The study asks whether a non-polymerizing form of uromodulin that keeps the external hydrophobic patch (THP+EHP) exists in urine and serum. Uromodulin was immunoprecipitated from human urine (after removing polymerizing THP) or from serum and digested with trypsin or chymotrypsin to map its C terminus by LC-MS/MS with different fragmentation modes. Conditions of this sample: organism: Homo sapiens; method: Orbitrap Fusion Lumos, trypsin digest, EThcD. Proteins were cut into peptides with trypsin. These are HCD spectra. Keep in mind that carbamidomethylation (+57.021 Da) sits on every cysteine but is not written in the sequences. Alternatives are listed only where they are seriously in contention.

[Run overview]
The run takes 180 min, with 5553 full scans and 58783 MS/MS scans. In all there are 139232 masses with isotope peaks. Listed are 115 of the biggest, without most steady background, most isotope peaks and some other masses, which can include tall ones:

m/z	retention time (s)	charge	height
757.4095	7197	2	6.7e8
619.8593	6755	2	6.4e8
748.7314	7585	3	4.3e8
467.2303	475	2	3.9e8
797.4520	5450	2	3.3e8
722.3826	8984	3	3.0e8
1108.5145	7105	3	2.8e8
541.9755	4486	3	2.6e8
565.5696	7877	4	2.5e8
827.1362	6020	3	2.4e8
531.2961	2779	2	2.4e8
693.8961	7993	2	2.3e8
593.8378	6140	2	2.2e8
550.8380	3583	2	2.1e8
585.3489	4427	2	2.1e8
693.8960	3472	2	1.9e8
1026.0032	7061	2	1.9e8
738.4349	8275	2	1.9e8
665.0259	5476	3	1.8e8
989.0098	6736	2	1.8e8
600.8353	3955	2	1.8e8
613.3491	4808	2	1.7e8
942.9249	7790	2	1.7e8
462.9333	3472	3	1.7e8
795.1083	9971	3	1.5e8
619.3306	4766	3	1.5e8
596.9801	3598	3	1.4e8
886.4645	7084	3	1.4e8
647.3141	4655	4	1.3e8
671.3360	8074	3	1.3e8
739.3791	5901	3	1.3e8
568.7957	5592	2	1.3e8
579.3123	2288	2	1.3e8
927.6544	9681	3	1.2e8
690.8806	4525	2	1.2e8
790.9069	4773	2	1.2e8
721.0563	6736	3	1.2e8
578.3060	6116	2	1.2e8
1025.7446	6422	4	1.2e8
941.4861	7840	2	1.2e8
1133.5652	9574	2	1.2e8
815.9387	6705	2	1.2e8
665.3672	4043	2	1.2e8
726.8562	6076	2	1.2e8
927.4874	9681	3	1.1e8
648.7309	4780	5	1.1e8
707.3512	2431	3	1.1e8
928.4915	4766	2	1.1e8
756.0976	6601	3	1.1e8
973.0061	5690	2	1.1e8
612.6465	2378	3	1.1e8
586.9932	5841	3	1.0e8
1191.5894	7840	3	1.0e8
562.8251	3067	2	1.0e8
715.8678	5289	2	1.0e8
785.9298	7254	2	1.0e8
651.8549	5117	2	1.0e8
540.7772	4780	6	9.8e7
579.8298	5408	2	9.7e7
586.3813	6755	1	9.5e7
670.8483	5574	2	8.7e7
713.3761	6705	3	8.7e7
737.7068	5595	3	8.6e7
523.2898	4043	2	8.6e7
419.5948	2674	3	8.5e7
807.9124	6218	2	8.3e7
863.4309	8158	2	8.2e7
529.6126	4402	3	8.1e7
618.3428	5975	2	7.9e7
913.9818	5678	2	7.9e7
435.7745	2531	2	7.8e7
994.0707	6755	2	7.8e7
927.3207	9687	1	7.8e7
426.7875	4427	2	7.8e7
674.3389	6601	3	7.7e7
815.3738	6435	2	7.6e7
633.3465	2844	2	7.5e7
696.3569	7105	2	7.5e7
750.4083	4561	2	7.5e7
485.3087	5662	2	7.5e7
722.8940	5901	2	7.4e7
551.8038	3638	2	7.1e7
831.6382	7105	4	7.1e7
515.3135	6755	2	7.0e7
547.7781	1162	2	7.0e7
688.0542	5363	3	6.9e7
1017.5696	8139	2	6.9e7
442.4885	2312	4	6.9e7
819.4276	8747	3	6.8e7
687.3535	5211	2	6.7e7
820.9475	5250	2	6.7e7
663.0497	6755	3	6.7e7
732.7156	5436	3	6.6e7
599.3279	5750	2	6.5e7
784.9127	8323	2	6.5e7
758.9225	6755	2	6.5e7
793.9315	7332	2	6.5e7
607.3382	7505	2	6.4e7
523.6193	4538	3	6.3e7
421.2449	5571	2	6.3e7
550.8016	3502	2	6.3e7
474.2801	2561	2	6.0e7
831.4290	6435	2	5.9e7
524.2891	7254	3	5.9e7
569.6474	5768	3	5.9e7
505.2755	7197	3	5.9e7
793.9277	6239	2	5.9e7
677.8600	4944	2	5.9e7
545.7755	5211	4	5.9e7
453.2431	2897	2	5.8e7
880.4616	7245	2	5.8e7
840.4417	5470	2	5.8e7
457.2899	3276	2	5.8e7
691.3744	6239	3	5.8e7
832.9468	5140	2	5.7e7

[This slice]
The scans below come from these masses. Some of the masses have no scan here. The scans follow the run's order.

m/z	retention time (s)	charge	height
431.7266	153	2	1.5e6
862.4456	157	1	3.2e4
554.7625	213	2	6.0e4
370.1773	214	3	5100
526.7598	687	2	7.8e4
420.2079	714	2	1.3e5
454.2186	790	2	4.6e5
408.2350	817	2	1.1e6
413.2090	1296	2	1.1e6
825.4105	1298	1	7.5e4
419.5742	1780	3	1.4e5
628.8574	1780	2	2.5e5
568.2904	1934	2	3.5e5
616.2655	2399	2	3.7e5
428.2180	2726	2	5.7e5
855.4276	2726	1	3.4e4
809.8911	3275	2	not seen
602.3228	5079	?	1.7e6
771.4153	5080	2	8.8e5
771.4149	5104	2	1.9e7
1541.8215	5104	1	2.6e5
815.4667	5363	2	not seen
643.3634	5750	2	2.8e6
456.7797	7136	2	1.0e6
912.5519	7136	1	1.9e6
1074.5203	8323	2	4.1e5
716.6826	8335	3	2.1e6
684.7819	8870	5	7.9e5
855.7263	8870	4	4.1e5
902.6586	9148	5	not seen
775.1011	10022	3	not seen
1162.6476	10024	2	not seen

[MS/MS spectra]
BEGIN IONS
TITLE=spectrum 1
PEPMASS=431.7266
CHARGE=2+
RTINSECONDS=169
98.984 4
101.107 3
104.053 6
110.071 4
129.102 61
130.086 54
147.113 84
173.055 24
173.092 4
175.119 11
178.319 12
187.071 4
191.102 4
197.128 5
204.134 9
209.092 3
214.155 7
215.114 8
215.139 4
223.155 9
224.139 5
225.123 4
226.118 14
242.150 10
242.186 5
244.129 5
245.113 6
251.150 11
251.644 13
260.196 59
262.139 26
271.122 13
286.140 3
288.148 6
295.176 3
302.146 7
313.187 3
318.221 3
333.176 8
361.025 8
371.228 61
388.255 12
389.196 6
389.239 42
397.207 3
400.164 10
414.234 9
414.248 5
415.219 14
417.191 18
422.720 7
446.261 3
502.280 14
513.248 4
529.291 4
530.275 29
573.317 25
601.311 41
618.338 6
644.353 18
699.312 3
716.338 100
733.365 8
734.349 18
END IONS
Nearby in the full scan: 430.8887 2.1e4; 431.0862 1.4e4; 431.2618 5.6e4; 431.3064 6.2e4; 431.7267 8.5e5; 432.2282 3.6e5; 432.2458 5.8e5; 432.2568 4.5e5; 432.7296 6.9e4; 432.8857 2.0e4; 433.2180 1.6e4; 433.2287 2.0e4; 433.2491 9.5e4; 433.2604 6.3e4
Interpretation: MRELADK, confident
Peak labels: 101.107: immonium K, 104.053: immonium M, 129.102: y1-H2O, 130.086: y1-NH3, 147.113: y1, 187.071: internal AD, 244.129: y2-H2O, 245.113: y2-NH3, 262.139: y2, 271.122: b2-NH3, 288.148: b2, 333.176: y3, 389.196: a3, 400.164: b3-NH3, 417.191: b3, 422.720: precursor-H2O²⁺, 446.261: y4, 502.280: a4, 513.248: b4-NH3, 530.275: b4, 573.317: a5, 601.311: b5, 699.312: b6-NH3, 716.338: b6

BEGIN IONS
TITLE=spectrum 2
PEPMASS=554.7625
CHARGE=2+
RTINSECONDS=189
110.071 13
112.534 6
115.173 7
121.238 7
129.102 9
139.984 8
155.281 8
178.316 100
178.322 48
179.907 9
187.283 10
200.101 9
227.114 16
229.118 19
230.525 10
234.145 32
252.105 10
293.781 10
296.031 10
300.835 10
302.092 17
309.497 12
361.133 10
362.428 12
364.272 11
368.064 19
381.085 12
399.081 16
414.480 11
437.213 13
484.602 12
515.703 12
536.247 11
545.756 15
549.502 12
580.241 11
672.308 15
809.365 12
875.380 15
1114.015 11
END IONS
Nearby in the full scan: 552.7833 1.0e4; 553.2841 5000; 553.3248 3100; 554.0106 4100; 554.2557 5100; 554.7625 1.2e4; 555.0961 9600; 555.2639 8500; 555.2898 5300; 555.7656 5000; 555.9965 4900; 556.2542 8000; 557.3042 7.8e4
Interpretation: VEAHWHDSK, confident
Peak labels: 110.071: immonium H, 129.102: y1-H2O, 229.118: b2, 234.145: y2, 437.213: b4, 545.756: precursor-H2O²⁺, 672.308: y5, 809.365: y6, 875.380: b7

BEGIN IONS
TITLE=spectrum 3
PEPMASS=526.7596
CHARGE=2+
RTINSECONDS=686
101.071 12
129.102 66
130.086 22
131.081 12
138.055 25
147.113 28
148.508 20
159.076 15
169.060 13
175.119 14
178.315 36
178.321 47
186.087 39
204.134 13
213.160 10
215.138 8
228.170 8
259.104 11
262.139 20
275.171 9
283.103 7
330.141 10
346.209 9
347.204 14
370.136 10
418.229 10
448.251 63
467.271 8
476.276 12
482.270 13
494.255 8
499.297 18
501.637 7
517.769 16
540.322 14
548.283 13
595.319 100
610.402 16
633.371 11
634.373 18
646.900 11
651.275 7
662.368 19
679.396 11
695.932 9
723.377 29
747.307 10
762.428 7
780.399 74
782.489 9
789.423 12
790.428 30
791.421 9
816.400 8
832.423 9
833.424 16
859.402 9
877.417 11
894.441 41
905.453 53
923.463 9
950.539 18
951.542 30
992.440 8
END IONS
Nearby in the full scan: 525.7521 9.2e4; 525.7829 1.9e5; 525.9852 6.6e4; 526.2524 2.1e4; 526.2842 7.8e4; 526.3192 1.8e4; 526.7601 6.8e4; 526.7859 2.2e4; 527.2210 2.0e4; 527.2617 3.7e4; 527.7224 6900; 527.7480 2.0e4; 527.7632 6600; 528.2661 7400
Interpretation: ASNGQFTATR, confident
Peak labels: 101.071: immonium Q, 131.081: a2, 159.076: b2, 175.119: y1, 259.104: internal SNG, 330.141: b4, 347.204: y3, 448.251: y4, 595.319: y5, 723.377: y6, 780.399: y7, 877.417: y8-NH3, 894.441: y8

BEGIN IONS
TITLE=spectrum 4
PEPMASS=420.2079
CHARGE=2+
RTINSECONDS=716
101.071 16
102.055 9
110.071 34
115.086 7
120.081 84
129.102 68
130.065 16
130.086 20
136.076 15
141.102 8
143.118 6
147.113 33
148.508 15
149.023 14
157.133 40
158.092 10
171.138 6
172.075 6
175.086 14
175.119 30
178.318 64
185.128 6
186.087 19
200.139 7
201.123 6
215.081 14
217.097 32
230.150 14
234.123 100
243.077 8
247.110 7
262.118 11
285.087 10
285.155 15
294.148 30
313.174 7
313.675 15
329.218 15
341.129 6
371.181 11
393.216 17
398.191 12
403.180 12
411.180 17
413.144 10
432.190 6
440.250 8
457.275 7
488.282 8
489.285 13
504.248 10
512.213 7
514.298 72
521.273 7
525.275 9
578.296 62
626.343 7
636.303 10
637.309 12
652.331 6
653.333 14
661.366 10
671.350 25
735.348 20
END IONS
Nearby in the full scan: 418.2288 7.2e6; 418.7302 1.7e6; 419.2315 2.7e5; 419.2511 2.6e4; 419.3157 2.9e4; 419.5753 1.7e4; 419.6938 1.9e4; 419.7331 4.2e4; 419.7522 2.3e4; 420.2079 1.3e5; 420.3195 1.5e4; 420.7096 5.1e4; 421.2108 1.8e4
Interpretation: NFGQVM(ox)K, confident
Peak labels: 101.071: immonium Q, 120.081: immonium F, 129.102: y1-H2O, 130.086: y1-NH3, 147.113: y1, 230.150: y2-CH4SO, 234.123: a2, 262.118: b2, 285.155: internal GQV, 294.148: y2, 329.218: y3-CH4SO, 393.216: y3, 432.190: internal GQVM(ox), 457.275: y4-CH4SO, 504.248: y4-NH3, 514.298: y5-CH4SO, 521.273: y4, 578.296: y5, 661.366: y6-CH4SO

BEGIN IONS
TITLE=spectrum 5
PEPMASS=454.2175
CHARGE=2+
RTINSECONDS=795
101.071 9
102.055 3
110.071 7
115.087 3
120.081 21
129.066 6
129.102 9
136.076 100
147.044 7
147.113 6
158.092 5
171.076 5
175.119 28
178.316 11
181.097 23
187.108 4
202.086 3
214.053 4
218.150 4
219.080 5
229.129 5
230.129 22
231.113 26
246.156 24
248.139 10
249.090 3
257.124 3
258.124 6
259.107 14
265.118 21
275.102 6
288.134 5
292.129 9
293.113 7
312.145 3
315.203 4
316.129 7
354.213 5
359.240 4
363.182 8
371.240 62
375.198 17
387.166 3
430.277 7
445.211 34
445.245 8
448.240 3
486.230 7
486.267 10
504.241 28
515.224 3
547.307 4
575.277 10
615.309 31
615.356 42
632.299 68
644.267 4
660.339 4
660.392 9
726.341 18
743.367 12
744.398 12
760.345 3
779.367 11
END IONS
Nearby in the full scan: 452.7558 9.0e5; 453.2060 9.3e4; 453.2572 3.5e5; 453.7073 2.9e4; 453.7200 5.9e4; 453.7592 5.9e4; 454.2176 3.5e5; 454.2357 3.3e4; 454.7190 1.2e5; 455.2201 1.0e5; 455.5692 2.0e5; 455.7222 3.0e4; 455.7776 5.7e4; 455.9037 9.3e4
Interpretation: QFGAEEAR, confident
Peak labels: 101.071: a1, 102.055: immonium E, 120.081: immonium F, 158.092: y1-NH3, 175.119: y1, 229.129: y2-NH3, 246.156: y2, 248.139: a2, 258.124: b2-H2O, 259.107: b2-NH3, 316.129: b3-NH3, 375.198: y3, 387.166: b4-NH3, 445.211: precursor-H2O²⁺, 486.230: y4-H2O, 504.241: y4, 515.224: b5-H2O, 575.277: y5, 632.299: y6, 644.267: b6-H2O, 779.367: y7
Likely also present: YQEDPVR (2+, m/z 453.72): 292.129: b2, 371.240: y3, 486.267: y4, 615.309: y5, 743.367: y6

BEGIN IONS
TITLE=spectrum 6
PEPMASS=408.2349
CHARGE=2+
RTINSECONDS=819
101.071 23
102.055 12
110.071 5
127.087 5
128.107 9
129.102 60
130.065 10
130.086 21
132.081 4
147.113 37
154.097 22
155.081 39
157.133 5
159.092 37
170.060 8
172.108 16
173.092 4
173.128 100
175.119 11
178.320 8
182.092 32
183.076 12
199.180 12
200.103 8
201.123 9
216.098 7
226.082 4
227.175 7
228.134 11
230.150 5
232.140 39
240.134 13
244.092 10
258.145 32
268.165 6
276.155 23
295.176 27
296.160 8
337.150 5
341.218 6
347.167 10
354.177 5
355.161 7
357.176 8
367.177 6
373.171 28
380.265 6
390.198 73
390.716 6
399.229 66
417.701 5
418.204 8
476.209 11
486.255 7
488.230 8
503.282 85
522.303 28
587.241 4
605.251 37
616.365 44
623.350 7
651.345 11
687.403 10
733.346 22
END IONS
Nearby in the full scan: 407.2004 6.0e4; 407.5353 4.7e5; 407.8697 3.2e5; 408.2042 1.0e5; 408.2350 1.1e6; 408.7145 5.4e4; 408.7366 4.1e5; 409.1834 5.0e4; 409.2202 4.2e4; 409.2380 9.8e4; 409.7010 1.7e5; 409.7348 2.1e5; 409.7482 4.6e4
Interpretation: QALLNEK, confident
Peak labels: 101.071: a1, 102.055: immonium E, 129.102: y1-H2O, 130.086: y1-NH3, 147.113: y1, 172.108: a2, 182.092: b2-H2O, 183.076: b2-NH3, 199.180: internal LL-CO, 200.103: b2, 216.098: internal NE-CO, 226.082: internal NE-H2O, 227.175: internal LL, 228.134: internal LN, 244.092: internal NE, 258.145: y2-H2O, 276.155: y2, 295.176: b3-H2O, 296.160: b3-NH3, 341.218: internal LLN, 357.176: internal LNE, 373.171: y3-NH3, 390.198: y3, 399.229: precursor-H2O²⁺, 486.255: y4-NH3, 503.282: y4, 522.303: b5-H2O, 616.365: y5, 651.345: b6-H2O, 687.403: y6
Likely also present: TVWTKEEDGR (3+, m/z 407.54): 175.119: y1, 201.123: b2, 232.140: y2, 347.167: y3, 476.209: y4, 605.251: y5, 733.346: y6

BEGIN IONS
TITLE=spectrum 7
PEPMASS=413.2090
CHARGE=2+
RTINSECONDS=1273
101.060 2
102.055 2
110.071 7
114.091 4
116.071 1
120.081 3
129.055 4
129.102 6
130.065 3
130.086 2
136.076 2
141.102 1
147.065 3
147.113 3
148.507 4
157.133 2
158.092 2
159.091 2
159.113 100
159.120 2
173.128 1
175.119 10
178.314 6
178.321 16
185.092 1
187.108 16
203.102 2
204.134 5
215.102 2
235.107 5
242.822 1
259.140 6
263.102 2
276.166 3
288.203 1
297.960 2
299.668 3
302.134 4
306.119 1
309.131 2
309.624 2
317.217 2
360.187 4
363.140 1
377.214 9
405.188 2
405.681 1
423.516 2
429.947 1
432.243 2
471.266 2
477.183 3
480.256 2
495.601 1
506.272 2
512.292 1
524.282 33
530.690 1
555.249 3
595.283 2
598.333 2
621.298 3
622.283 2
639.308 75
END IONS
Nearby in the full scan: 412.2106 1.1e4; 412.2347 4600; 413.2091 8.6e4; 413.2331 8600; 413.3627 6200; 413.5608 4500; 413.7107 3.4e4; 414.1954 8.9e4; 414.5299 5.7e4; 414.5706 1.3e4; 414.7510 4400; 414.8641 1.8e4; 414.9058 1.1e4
Interpretation: SVDFTTR, confident
Peak labels: 120.081: immonium F, 158.092: y1-NH3, 159.113: a2, 175.119: y1, 185.092: internal TT-H2O, 187.108: b2, 203.102: internal TT, 215.102: internal VD, 235.107: internal DF-CO, 259.140: y2-NH3, 263.102: internal DF, 276.166: y2, 302.134: b3, 360.187: y3-NH3, 377.214: y3, 506.272: y4-H2O, 524.282: y4, 621.298: y5-H2O, 622.283: y5-NH3, 639.308: y5

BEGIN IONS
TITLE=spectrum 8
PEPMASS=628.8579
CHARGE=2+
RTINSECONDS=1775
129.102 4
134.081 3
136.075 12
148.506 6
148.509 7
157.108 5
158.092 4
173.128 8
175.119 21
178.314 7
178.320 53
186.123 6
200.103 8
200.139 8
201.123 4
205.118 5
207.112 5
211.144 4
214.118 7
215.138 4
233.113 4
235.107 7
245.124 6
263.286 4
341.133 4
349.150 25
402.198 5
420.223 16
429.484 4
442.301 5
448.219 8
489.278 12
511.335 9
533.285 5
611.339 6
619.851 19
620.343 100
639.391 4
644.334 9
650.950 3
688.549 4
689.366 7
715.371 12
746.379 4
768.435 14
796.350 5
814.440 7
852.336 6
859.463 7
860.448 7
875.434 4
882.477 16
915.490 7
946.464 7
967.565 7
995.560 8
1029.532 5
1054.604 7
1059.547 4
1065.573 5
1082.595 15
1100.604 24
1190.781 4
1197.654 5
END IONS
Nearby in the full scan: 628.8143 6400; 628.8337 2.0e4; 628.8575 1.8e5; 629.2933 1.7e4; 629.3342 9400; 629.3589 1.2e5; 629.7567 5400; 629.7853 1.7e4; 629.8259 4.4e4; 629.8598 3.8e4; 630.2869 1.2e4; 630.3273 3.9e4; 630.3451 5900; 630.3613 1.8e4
Interpretation: RLQIQENLSR, confident
Peak labels: 157.108: y1-H2O, 158.092: y1-NH3, 173.128: internal LS-CO, 175.119: y1, 201.123: internal LS, 245.124: y2-NH3, 489.278: y4, 511.335: b4, 533.285: b9-NH3²⁺, 619.851: precursor-H2O²⁺, 620.343: precursor-NH3²⁺, 639.391: b5, 746.379: y6, 768.435: b6, 859.463: y7, 882.477: b7, 967.565: a8, 995.560: b8, 1054.604: a9, 1065.573: b9-NH3, 1082.595: b9, 1100.604: y9

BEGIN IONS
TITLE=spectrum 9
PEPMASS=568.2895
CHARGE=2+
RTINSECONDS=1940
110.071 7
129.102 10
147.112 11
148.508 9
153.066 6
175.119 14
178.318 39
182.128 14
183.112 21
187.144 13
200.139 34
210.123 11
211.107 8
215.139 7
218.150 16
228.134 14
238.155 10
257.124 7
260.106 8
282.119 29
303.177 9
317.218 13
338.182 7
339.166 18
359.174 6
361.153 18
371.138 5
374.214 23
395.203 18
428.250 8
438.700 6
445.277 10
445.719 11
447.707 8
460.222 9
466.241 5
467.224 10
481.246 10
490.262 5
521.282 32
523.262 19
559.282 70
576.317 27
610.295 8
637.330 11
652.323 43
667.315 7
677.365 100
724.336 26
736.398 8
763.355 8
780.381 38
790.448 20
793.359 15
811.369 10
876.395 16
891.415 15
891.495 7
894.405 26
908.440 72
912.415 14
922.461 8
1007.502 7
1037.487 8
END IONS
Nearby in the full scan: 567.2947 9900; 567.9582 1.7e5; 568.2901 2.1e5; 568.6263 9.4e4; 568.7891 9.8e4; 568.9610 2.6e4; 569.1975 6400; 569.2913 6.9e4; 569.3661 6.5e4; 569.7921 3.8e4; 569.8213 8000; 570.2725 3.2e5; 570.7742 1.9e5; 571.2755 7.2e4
Interpretation: QVQQMFAQR, confident
Peak labels: 175.119: y1, 200.139: a2, 210.123: b2-H2O, 211.107: b2-NH3, 228.134: b2, 303.177: y2, 338.182: b3-H2O, 339.166: b3-NH3, 374.214: y3, 466.241: b4-H2O, 467.224: b4-NH3, 521.282: y4, 559.282: precursor-H2O²⁺, 652.323: y5, 763.355: y6-NH3, 780.381: y6, 891.415: y7-NH3, 908.440: y7, 1007.502: y8

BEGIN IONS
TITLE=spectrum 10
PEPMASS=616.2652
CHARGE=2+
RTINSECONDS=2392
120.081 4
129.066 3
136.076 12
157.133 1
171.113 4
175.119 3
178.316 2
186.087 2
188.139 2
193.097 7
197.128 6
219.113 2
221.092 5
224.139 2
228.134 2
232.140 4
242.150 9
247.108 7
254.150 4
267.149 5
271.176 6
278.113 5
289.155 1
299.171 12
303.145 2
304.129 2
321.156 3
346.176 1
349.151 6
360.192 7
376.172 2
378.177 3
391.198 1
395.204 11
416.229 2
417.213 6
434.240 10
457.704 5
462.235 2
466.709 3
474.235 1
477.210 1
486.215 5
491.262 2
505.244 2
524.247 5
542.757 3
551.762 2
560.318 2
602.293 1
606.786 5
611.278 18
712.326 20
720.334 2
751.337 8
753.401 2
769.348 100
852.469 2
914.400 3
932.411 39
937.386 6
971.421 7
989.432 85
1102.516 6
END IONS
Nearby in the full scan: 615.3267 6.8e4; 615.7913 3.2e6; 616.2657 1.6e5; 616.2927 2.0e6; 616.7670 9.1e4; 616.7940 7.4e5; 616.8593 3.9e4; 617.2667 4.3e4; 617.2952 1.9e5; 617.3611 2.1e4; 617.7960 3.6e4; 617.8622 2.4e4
Interpretation: FFGCTNPTCK, probable
Peak labels: 120.081: immonium F, 267.149: a2, 505.244: y4, 720.334: y6, 937.386: y8

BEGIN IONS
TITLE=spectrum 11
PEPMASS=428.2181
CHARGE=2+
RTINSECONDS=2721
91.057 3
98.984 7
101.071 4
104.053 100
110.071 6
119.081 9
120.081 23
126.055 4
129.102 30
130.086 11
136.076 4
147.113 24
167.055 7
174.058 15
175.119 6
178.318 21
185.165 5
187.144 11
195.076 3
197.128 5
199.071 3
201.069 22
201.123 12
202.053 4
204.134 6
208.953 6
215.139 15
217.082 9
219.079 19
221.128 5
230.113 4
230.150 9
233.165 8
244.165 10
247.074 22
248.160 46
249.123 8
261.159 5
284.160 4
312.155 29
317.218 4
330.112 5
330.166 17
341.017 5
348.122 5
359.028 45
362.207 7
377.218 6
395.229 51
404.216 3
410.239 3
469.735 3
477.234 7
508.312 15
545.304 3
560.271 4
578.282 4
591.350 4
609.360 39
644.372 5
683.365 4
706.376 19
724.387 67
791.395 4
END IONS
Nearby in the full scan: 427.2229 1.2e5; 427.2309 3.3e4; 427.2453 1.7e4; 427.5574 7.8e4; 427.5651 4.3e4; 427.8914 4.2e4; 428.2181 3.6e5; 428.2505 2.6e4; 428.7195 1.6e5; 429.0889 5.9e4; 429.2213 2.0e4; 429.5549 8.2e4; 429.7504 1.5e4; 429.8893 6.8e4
Interpretation: MDTLFTK, confident
Peak labels: 104.053: immonium M, 120.081: immonium F, 129.102: y1-H2O, 130.086: y1-NH3, 147.113: y1, 187.144: internal TL-CO, 197.128: internal TL-H2O, 199.071: internal DT-H2O, 215.139: internal TL, 217.082: internal DT, 219.079: a2, 221.128: internal FT-CO, 230.150: y2-H2O, 233.165: internal LF-CO, 247.074: b2, 248.160: y2, 249.123: internal FT, 261.159: internal LF, 312.155: internal DTL-H2O, 330.112: b3-H2O, 330.166: internal DTL, 348.122: b3, 362.207: internal TLF, 377.218: y3-H2O, 395.229: y3, 477.234: internal DTLF, 508.312: y4, 591.350: y5-H2O, 609.360: y5, 706.376: y6-H2O, 724.387: y6

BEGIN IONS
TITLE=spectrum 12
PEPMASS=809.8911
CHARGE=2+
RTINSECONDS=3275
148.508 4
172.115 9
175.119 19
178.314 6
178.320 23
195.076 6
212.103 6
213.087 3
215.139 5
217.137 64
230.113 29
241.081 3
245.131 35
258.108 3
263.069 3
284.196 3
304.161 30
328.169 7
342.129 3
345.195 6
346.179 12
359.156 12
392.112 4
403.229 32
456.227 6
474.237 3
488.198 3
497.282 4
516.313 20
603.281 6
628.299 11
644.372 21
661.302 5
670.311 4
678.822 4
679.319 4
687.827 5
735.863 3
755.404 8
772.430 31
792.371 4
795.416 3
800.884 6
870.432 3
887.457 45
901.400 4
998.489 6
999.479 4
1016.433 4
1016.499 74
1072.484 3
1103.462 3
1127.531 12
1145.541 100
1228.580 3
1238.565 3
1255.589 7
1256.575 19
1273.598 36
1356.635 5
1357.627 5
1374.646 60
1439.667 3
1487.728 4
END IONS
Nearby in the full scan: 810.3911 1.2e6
Interpretation: MLTQEEDQQLVER, confident
Peak labels: 175.119: y1, 212.103: internal TQ-H2O, 215.139: internal LT, 217.137: a2, 230.113: internal TQ, 245.131: b2, 258.108: internal QE, 304.161: y2, 328.169: b3-H2O, 346.179: b3, 359.156: internal TQE, 403.229: y3, 456.227: b4-H2O, 474.237: b4, 488.198: internal TQEE, 516.313: y4, 603.281: b5, 628.299: y10-H2O²⁺, 644.372: y5, 678.822: y11-H2O²⁺, 679.319: y11-NH3²⁺, 687.827: y11²⁺, 735.863: y12-NH3²⁺, 755.404: y6-NH3, 772.430: y6, 800.884: precursor-H2O²⁺, 870.432: y7-NH3, 887.457: y7, 998.489: y8-H2O, 999.479: y8-NH3, 1016.499: y8, 1103.462: b9, 1127.531: y9-H2O, 1145.541: y9, 1255.589: y10-H2O, 1256.575: y10-NH3, 1273.598: y10, 1356.635: y11-H2O, 1357.627: y11-NH3, 1374.646: y11, 1487.728: y12

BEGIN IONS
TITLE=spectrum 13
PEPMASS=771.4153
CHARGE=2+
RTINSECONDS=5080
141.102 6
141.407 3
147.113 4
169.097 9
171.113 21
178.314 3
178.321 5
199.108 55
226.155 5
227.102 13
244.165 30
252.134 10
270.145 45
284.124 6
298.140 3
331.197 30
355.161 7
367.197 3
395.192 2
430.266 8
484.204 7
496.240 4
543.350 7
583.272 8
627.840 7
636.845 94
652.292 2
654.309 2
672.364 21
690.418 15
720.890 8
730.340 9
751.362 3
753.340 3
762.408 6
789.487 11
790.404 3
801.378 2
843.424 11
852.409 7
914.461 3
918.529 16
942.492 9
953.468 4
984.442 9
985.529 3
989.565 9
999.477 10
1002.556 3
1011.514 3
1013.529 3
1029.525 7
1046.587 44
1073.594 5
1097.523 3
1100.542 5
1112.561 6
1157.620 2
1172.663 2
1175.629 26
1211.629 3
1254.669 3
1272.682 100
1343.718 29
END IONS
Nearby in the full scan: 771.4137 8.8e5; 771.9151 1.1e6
Interpretation: TPAPEGAEVFIVSPK, confident
Peak labels: 141.102: internal PA-CO, 147.113: y1, 169.097: internal PA, 171.113: a2, 199.108: b2, 226.155: y2-H2O, 227.102: internal PE, 244.165: y2, 252.134: b3-H2O, 270.145: b3, 284.124: internal PEG, 298.140: internal APE, 331.197: y3, 355.161: internal APEG, 367.197: b4, 395.192: internal PAPE, 430.266: y4, 484.204: internal PEGAE, 496.240: b5, 543.350: y5, 583.272: internal PEGAEV, 627.840: y12-H2O²⁺, 636.845: y12²⁺, 672.364: y13²⁺, 690.418: y6, 720.890: y14²⁺, 753.340: b8, 762.408: precursor-H2O²⁺, 789.487: y7, 852.409: b9, 918.529: y8, 989.565: y9, 999.477: b10, 1046.587: y10, 1112.561: b11, 1157.620: y11-H2O, 1175.629: y11, 1211.629: b12, 1254.669: y12-H2O, 1272.682: y12, 1343.718: y13

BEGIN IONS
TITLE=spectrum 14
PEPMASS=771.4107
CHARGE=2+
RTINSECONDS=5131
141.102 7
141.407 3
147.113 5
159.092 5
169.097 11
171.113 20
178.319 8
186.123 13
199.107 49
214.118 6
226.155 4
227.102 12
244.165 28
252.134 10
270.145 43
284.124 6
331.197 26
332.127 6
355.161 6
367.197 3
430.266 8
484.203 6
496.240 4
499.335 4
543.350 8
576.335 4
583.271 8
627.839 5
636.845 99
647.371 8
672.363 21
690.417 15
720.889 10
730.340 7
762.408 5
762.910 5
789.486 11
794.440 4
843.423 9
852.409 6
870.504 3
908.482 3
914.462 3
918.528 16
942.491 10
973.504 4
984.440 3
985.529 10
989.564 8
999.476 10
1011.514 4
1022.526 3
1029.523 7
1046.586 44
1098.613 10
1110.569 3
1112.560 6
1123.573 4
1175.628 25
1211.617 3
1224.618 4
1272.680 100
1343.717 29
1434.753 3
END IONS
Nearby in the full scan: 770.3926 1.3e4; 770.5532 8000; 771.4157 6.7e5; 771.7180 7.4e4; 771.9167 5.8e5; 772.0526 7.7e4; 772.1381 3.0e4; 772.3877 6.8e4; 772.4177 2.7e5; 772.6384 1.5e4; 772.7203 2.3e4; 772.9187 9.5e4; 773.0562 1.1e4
The same precursor as scan 13. The peaks in common include that scan's y9, y10, y11, y12, y12²⁺, y13, y13²⁺ and y14²⁺.
Interpretation: TPAPEGAEVFIVSPK, probable
Peak labels: 141.102: internal PA-CO, 147.113: y1, 169.097: internal PA, 171.113: a2, 199.107: b2, 226.155: y2-H2O, 227.102: internal PE, 244.165: y2, 252.134: b3-H2O, 270.145: b3, 284.124: internal PEG, 331.197: y3, 355.161: internal APEG, 367.197: b4, 430.266: y4, 484.203: internal PEGAE, 496.240: b5, 543.350: y5, 583.271: internal PEGAEV, 627.839: y12-H2O²⁺, 636.845: y12²⁺, 672.363: y13²⁺, 690.417: y6, 720.889: y14²⁺, 762.408: precursor-H2O²⁺, 762.910: precursor-H2O²⁺ iso1, 789.486: y7, 852.409: b9, 918.528: y8, 989.564: y9, 999.476: b10, 1046.586: y10, 1112.560: b11, 1175.628: y11, 1272.680: y12, 1343.717: y13

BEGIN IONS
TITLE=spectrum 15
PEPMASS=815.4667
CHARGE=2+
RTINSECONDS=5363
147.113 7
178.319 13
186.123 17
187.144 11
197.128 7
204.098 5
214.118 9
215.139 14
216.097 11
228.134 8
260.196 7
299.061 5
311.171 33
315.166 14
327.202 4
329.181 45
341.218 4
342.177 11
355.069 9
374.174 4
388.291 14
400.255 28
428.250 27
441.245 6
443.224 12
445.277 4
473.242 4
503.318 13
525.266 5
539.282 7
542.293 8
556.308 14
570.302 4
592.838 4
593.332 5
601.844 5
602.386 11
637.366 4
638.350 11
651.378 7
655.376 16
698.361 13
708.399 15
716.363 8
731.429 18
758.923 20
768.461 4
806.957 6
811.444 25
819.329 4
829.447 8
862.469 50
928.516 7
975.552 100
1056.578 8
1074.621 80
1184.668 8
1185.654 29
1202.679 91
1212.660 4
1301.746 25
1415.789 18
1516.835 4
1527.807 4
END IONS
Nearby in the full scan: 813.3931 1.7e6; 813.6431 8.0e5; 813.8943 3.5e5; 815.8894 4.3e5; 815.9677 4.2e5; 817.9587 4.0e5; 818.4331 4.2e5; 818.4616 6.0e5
Interpretation: ITNVQVIMEVDKLK, confident
Peak labels: 147.113: y1, 186.123: internal NV-CO, 187.144: a2, 197.128: b2-H2O, 214.118: internal NV, 215.139: b2, 216.097: internal TN, 228.134: internal VQ, 260.196: y2, 311.171: b3-H2O, 315.166: internal TNV, 327.202: internal VQV, 329.181: b3, 341.218: internal QVI, 342.177: internal NVQ, 374.174: internal IME, 388.291: y3, 400.255: a4, 428.250: b4, 441.245: internal NVQV, 443.224: internal TNVQ, 473.242: internal VIME, 503.318: y4, 539.282: b5-NH3, 556.308: b5, 592.838: y10-H2O²⁺, 593.332: y10-NH3²⁺, 601.844: y10²⁺, 602.386: y5, 637.366: b6-H2O, 638.350: b6-NH3, 651.378: y11²⁺, 655.376: b6, 708.399: y12²⁺, 731.429: y6, 758.923: y13²⁺, 768.461: b7, 806.957: precursor-NH3²⁺, 862.469: y7, 975.552: y8, 1074.621: y9, 1184.668: y10-H2O, 1185.654: y10-NH3, 1202.679: y10, 1301.746: y11, 1415.789: y12, 1516.835: y13

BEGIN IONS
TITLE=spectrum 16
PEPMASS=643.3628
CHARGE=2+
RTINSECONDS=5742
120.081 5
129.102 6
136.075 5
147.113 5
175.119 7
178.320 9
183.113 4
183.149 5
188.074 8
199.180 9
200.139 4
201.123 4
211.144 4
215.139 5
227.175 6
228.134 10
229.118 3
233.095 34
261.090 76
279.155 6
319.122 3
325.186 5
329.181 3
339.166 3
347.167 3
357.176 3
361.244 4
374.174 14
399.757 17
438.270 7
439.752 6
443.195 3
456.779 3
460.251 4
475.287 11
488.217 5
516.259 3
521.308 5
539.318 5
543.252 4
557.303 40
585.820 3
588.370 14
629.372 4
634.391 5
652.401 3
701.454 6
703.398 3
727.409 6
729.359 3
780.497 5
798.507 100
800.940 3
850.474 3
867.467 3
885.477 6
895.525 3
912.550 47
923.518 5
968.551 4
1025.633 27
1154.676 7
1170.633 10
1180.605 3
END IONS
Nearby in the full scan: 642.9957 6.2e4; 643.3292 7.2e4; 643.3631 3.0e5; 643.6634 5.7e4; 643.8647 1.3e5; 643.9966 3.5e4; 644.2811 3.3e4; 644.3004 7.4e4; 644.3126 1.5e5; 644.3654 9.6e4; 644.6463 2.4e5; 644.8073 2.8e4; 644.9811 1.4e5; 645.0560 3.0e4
Interpretation: MEINPILNTIK, confident
Peak labels: 129.102: y1-H2O, 147.113: y1, 183.149: internal PI-CO, 199.180: internal IL-CO, 200.139: internal IN-CO, 211.144: internal PI, 215.139: internal TI, 227.175: internal IL, 228.134: internal IN, 233.095: a2, 261.090: b2, 325.186: internal INP, 329.181: internal LNT, 339.166: internal EIN-H2O, 357.176: internal EIN, 361.244: y3, 374.174: b3, 399.757: y7²⁺, 438.270: internal INPI, 456.779: y8²⁺, 475.287: y4, 488.217: b4, 539.318: internal PILNT, 588.370: y5, 652.401: internal PILNTI, 701.454: y6, 780.497: y7-H2O, 798.507: y7, 895.525: y8-NH3, 912.550: y8, 1025.633: y9, 1154.676: y10

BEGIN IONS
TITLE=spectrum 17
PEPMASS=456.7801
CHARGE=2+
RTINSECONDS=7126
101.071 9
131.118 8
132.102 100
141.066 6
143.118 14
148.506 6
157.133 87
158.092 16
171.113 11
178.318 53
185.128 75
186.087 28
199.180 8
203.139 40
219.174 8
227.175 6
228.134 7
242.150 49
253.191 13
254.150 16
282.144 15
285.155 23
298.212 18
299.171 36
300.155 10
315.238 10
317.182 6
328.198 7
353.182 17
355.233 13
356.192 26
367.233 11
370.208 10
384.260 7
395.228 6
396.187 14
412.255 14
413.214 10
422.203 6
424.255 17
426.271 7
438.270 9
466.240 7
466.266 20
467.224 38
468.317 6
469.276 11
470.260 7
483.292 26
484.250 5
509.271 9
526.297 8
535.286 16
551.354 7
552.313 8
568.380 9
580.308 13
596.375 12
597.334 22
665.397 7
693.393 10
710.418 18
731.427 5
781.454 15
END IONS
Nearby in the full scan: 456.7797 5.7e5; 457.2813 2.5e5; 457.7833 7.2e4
Interpretation: ALLQGLNAL, probable
Peak labels: 101.071: immonium Q, 132.102: y1, 157.133: a2, 185.128: b2, 203.139: y2, 285.155: internal GLN, 298.212: b3, 299.171: y3-H2O, 300.155: y3-NH3, 317.182: y3, 355.233: internal LLQ, 356.192: internal GLNA, 412.255: y4-H2O, 413.214: internal QGLN, 426.271: b4, 466.266: b5-NH3, 470.260: y5-NH3, 483.292: b5, 568.380: a6, 596.375: b6, 693.393: b7-NH3, 710.418: b7, 781.454: b8

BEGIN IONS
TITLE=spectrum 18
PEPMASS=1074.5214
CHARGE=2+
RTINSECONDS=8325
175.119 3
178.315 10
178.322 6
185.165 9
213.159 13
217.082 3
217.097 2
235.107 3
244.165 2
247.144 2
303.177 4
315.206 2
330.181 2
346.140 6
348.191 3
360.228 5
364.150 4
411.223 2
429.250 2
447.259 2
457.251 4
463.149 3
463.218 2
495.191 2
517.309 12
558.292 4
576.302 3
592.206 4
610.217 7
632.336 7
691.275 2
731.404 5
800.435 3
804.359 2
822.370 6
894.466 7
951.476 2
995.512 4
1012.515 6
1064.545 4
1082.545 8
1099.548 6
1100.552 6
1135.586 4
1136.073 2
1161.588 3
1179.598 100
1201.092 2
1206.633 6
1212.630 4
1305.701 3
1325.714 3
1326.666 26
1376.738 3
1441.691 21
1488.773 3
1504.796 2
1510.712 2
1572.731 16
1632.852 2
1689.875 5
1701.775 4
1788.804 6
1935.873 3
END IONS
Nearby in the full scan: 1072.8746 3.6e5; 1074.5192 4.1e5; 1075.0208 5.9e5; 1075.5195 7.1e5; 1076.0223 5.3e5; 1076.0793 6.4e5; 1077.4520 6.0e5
Interpretation: VIFSEMDFPSTYVDTIQR, confident
Peak labels: 175.119: y1, 185.165: a2, 213.159: b2, 217.082: internal SE, 217.097: internal FS-H2O, 235.107: internal FS, 303.177: y2, 330.181: internal IFS-H2O, 346.140: internal FSE-H2O, 348.191: internal IFS, 360.228: b3, 364.150: internal FSE, 429.250: b4-H2O, 447.259: b4, 463.149: internal SEMD, 495.191: internal FSEM, 517.309: y4, 558.292: b5-H2O, 576.302: b5, 632.336: y5, 731.404: y6, 804.359: b7-H2O, 822.370: b7, 894.466: y7, 995.512: y8, 1064.545: y9-H2O, 1082.545: y9, 1161.588: y10-H2O, 1179.598: y10, 1326.666: y11, 1441.691: y12, 1572.731: y13, 1701.775: y14, 1788.804: y15, 1935.873: y16

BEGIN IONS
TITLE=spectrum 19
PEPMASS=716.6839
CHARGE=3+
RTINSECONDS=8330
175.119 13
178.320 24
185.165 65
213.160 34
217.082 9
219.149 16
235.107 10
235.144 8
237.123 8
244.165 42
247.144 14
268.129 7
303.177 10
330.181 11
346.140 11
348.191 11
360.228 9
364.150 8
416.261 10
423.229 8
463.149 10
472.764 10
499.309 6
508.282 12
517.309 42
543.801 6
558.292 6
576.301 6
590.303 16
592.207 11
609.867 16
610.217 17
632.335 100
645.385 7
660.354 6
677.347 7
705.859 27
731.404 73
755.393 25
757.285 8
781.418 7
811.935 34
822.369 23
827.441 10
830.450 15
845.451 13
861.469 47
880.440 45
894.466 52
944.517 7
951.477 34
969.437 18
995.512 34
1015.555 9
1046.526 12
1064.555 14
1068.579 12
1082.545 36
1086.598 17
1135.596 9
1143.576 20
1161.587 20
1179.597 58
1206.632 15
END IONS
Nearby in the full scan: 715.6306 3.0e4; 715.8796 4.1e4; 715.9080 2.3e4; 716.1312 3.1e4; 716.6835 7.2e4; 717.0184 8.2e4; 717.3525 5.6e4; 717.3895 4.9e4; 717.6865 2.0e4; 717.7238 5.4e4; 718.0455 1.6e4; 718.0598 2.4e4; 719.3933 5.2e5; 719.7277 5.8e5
The same neutral mass as scan 18, in a different charge state and at about the same time. The peaks in common include that scan's y2, y4, y5, y6, y7, y8, y9 and y10.
Interpretation: VIFSEMDFPSTYVDTIQR, confident
Peak labels: 175.119: y1, 185.165: a2, 213.160: b2, 217.082: internal SE, 235.107: internal FS, 303.177: y2, 346.140: internal FSE-H2O, 360.228: b3, 364.150: internal FSE, 416.261: y3, 463.149: internal SEMD, 517.309: y4, 558.292: b5-H2O, 576.301: b5, 590.303: y10²⁺, 632.335: y5, 731.404: y6, 822.369: b7, 894.466: y7, 969.437: b8, 995.512: y8, 1082.545: y9, 1161.587: y10-H2O, 1179.597: y10
Likely also present: VFTIGGAQAVAALAYGTESVPK (3+, m/z 717.39): 244.165: y2, 247.144: b2, 348.191: b3, 660.354: y6, 845.451: b9, 880.440: y8, 944.517: b10, 951.477: y9, 1015.555: b11, 1064.555: y10, 1086.598: b12, 1135.596: y11, 1206.632: y12

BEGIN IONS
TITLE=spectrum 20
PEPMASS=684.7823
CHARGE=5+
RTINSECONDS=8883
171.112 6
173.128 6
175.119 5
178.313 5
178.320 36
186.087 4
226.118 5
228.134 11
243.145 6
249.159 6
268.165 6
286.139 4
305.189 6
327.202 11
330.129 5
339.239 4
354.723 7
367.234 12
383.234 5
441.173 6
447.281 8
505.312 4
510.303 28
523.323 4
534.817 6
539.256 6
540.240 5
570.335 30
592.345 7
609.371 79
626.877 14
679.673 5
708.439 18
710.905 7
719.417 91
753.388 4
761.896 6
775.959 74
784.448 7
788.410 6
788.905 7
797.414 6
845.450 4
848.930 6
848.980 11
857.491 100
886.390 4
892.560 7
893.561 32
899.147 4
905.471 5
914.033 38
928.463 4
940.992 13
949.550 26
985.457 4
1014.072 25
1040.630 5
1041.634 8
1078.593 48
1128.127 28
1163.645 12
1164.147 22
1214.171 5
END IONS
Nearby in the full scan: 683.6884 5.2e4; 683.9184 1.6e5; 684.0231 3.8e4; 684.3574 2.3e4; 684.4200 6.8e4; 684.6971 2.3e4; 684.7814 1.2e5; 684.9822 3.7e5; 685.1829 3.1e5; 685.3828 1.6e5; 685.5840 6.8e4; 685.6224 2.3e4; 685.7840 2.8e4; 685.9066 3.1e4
Interpretation: NKPVAVVGGGNTAVEEALYLANIASTVTLVHRR, confident
Peak labels: 171.112: internal VA, 175.119: y1, 186.087: internal AN, 226.118: b2-NH3, 228.134: internal NI, 243.145: b2, 268.165: internal PVA, 305.189: b6²⁺, 327.202: internal AVVG, 330.129: internal EEA, 354.723: b7²⁺, 367.234: internal PVAV, 383.234: b8²⁺, 510.303: b5, 523.323: internal PVAVVG, 534.817: y9²⁺, 570.335: y10²⁺, 592.345: b6-NH3, 609.371: b6, 626.877: y11²⁺, 708.439: b7, 710.905: y13-NH3²⁺, 719.417: y13²⁺, 753.388: b16-NH3²⁺, 761.896: b16²⁺, 775.959: y14²⁺, 788.410: b17-H2O²⁺, 788.905: b17-NH3²⁺, 797.414: b17²⁺, 845.450: b18-NH3²⁺, 848.980: y15-NH3²⁺, 857.491: y15²⁺, 914.033: y16²⁺, 949.550: y17²⁺, 1014.072: y18²⁺, 1078.593: y19²⁺, 1128.127: y20²⁺, 1163.645: y21²⁺, 1164.147: y21²⁺ iso1, 1214.171: y22²⁺

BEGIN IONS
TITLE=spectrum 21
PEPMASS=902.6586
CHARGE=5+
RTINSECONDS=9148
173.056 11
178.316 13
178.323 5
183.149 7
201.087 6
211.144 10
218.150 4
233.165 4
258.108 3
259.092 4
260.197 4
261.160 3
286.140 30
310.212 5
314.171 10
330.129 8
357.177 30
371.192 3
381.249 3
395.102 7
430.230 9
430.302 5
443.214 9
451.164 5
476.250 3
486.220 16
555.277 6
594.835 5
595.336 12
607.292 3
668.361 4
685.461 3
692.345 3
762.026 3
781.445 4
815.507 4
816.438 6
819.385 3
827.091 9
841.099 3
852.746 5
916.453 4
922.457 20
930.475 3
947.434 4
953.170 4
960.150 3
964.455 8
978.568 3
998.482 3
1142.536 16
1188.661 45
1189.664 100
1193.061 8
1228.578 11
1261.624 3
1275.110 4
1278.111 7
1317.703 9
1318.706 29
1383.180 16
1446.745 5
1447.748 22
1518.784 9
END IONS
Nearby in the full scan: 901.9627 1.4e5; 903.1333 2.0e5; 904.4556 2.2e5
Interpretation: FINTMTQQPTVEQLIPLVATPDQELKHHWDYLYEPDAK, probable
Peak labels: 218.150: y2, 233.165: a2, 261.160: b2, 310.212: internal PLV, 357.177: internal VEQ, 371.192: internal EQL, 381.249: internal PLVA, 430.230: y4, 476.250: b4, 486.220: internal DQEL, 555.277: internal PTVEQ, 607.292: b5, 668.361: internal PTVEQL, 762.026: y18³⁺, 819.385: y20³⁺, 922.457: y23³⁺, 947.434: b8-NH3, 960.150: y24³⁺, 964.455: b8, 998.482: y8, 1142.536: y18²⁺, 1193.061: y19²⁺, 1228.578: y20²⁺, 1261.624: b11, 1278.111: y21²⁺, 1383.180: y23²⁺

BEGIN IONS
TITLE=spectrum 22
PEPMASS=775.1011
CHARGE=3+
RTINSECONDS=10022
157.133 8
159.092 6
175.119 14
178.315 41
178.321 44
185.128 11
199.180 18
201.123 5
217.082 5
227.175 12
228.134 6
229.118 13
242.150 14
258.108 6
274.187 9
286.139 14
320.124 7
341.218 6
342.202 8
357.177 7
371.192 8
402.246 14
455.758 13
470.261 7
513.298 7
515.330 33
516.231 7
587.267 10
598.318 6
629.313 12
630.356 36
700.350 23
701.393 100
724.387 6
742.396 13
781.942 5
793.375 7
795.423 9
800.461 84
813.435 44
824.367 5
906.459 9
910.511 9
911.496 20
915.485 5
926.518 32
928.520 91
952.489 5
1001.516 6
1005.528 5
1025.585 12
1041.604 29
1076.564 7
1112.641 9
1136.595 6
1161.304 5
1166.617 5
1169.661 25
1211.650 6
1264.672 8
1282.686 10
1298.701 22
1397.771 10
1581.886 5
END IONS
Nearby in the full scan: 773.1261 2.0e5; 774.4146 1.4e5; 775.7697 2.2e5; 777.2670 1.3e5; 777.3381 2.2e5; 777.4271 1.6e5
Interpretation: LLDSEALAIVEGAIQVADLQVR, confident
Peak labels: 157.133: internal AL-CO, 175.119: y1, 185.128: internal AL, 199.180: a2, 201.123: internal LD-CO, 217.082: internal SE, 227.175: b2, 228.134: internal QV, 229.118: internal LD, 242.150: internal IQ, 258.108: internal EGA, 274.187: y2, 286.139: internal VEG, 341.218: internal IQV, 342.202: b3, 357.177: internal DLQ, 371.192: internal EGAI, 402.246: y3, 455.758: y8-H2O²⁺, 515.330: y4, 629.313: b6, 630.356: y5, 701.393: y6, 724.387: b7-H2O, 742.396: b7, 795.423: b8-H2O, 800.461: y7, 813.435: b8, 910.511: y8-H2O, 911.496: y8-NH3, 926.518: b9, 928.520: y8, 1025.585: b10, 1041.604: y9, 1112.641: y10, 1169.661: y11, 1211.650: b12, 1264.672: b13-H2O, 1282.686: b13, 1298.701: y12, 1397.771: y13, 1581.886: y15

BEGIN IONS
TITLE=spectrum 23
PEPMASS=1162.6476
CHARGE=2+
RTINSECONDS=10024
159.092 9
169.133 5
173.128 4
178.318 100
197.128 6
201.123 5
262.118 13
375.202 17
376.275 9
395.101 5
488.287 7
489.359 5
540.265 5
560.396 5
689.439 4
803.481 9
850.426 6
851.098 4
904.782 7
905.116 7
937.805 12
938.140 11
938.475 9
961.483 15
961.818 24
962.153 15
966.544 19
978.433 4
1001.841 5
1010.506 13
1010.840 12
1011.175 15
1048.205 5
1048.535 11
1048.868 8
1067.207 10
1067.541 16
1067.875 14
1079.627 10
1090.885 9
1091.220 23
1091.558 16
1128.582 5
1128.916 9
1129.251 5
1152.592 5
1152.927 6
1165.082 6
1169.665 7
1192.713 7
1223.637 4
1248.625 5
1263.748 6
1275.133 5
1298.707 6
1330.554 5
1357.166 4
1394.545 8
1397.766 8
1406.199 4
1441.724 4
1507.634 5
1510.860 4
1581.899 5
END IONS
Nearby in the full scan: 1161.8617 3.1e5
Interpretation: LLDSEALAIVEGAIQVADLQVR picked at isotope +1, possible
Peak labels: 540.265: b5-H2O, 1169.665: y11, 1298.707: y12, 1397.766: y13, 1510.860: y14, 1581.899: y15

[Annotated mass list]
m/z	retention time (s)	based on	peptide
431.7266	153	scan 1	MRELADK
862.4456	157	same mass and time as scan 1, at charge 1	MRELADK
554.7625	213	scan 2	VEAHWHDSK
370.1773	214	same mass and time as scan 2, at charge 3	VEAHWHDSK
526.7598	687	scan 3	ASNGQFTATR
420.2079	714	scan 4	NFGQVM(ox)K
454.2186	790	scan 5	QFGAEEAR
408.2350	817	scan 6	QALLNEK
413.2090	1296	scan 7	SVDFTTR
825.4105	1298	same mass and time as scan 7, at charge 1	SVDFTTR
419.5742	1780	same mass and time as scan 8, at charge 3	RLQIQENLSR
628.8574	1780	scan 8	RLQIQENLSR
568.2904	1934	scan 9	QVQQMFAQR
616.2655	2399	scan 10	FFGCTNPTCK
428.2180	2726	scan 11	MDTLFTK
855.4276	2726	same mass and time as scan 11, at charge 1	MDTLFTK
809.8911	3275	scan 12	MLTQEEDQQLVER
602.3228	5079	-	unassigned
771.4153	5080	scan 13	TPAPEGAEVFIVSPK
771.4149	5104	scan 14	TPAPEGAEVFIVSPK
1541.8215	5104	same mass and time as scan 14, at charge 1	TPAPEGAEVFIVSPK
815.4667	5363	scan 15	ITNVQVIMEVDKLK
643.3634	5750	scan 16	MEINPILNTIK
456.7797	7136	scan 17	ALLQGLNAL
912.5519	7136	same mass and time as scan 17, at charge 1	ALLQGLNAL
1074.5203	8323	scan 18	VIFSEMDFPSTYVDTIQR
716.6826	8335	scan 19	VIFSEMDFPSTYVDTIQR
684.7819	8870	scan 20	NKPVAVVGGGNTAVEEALYLANIASTVTLVHRR
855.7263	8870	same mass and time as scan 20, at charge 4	NKPVAVVGGGNTAVEEALYLANIASTVTLVHRR
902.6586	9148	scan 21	FINTMTQQPTVEQLIPLVATPDQELKHHWDYLYEPDAK
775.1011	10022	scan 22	LLDSEALAIVEGAIQVADLQVR
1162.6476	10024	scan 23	LLDSEALAIVEGAIQVADLQVR picked at isotope +1 (uncertain)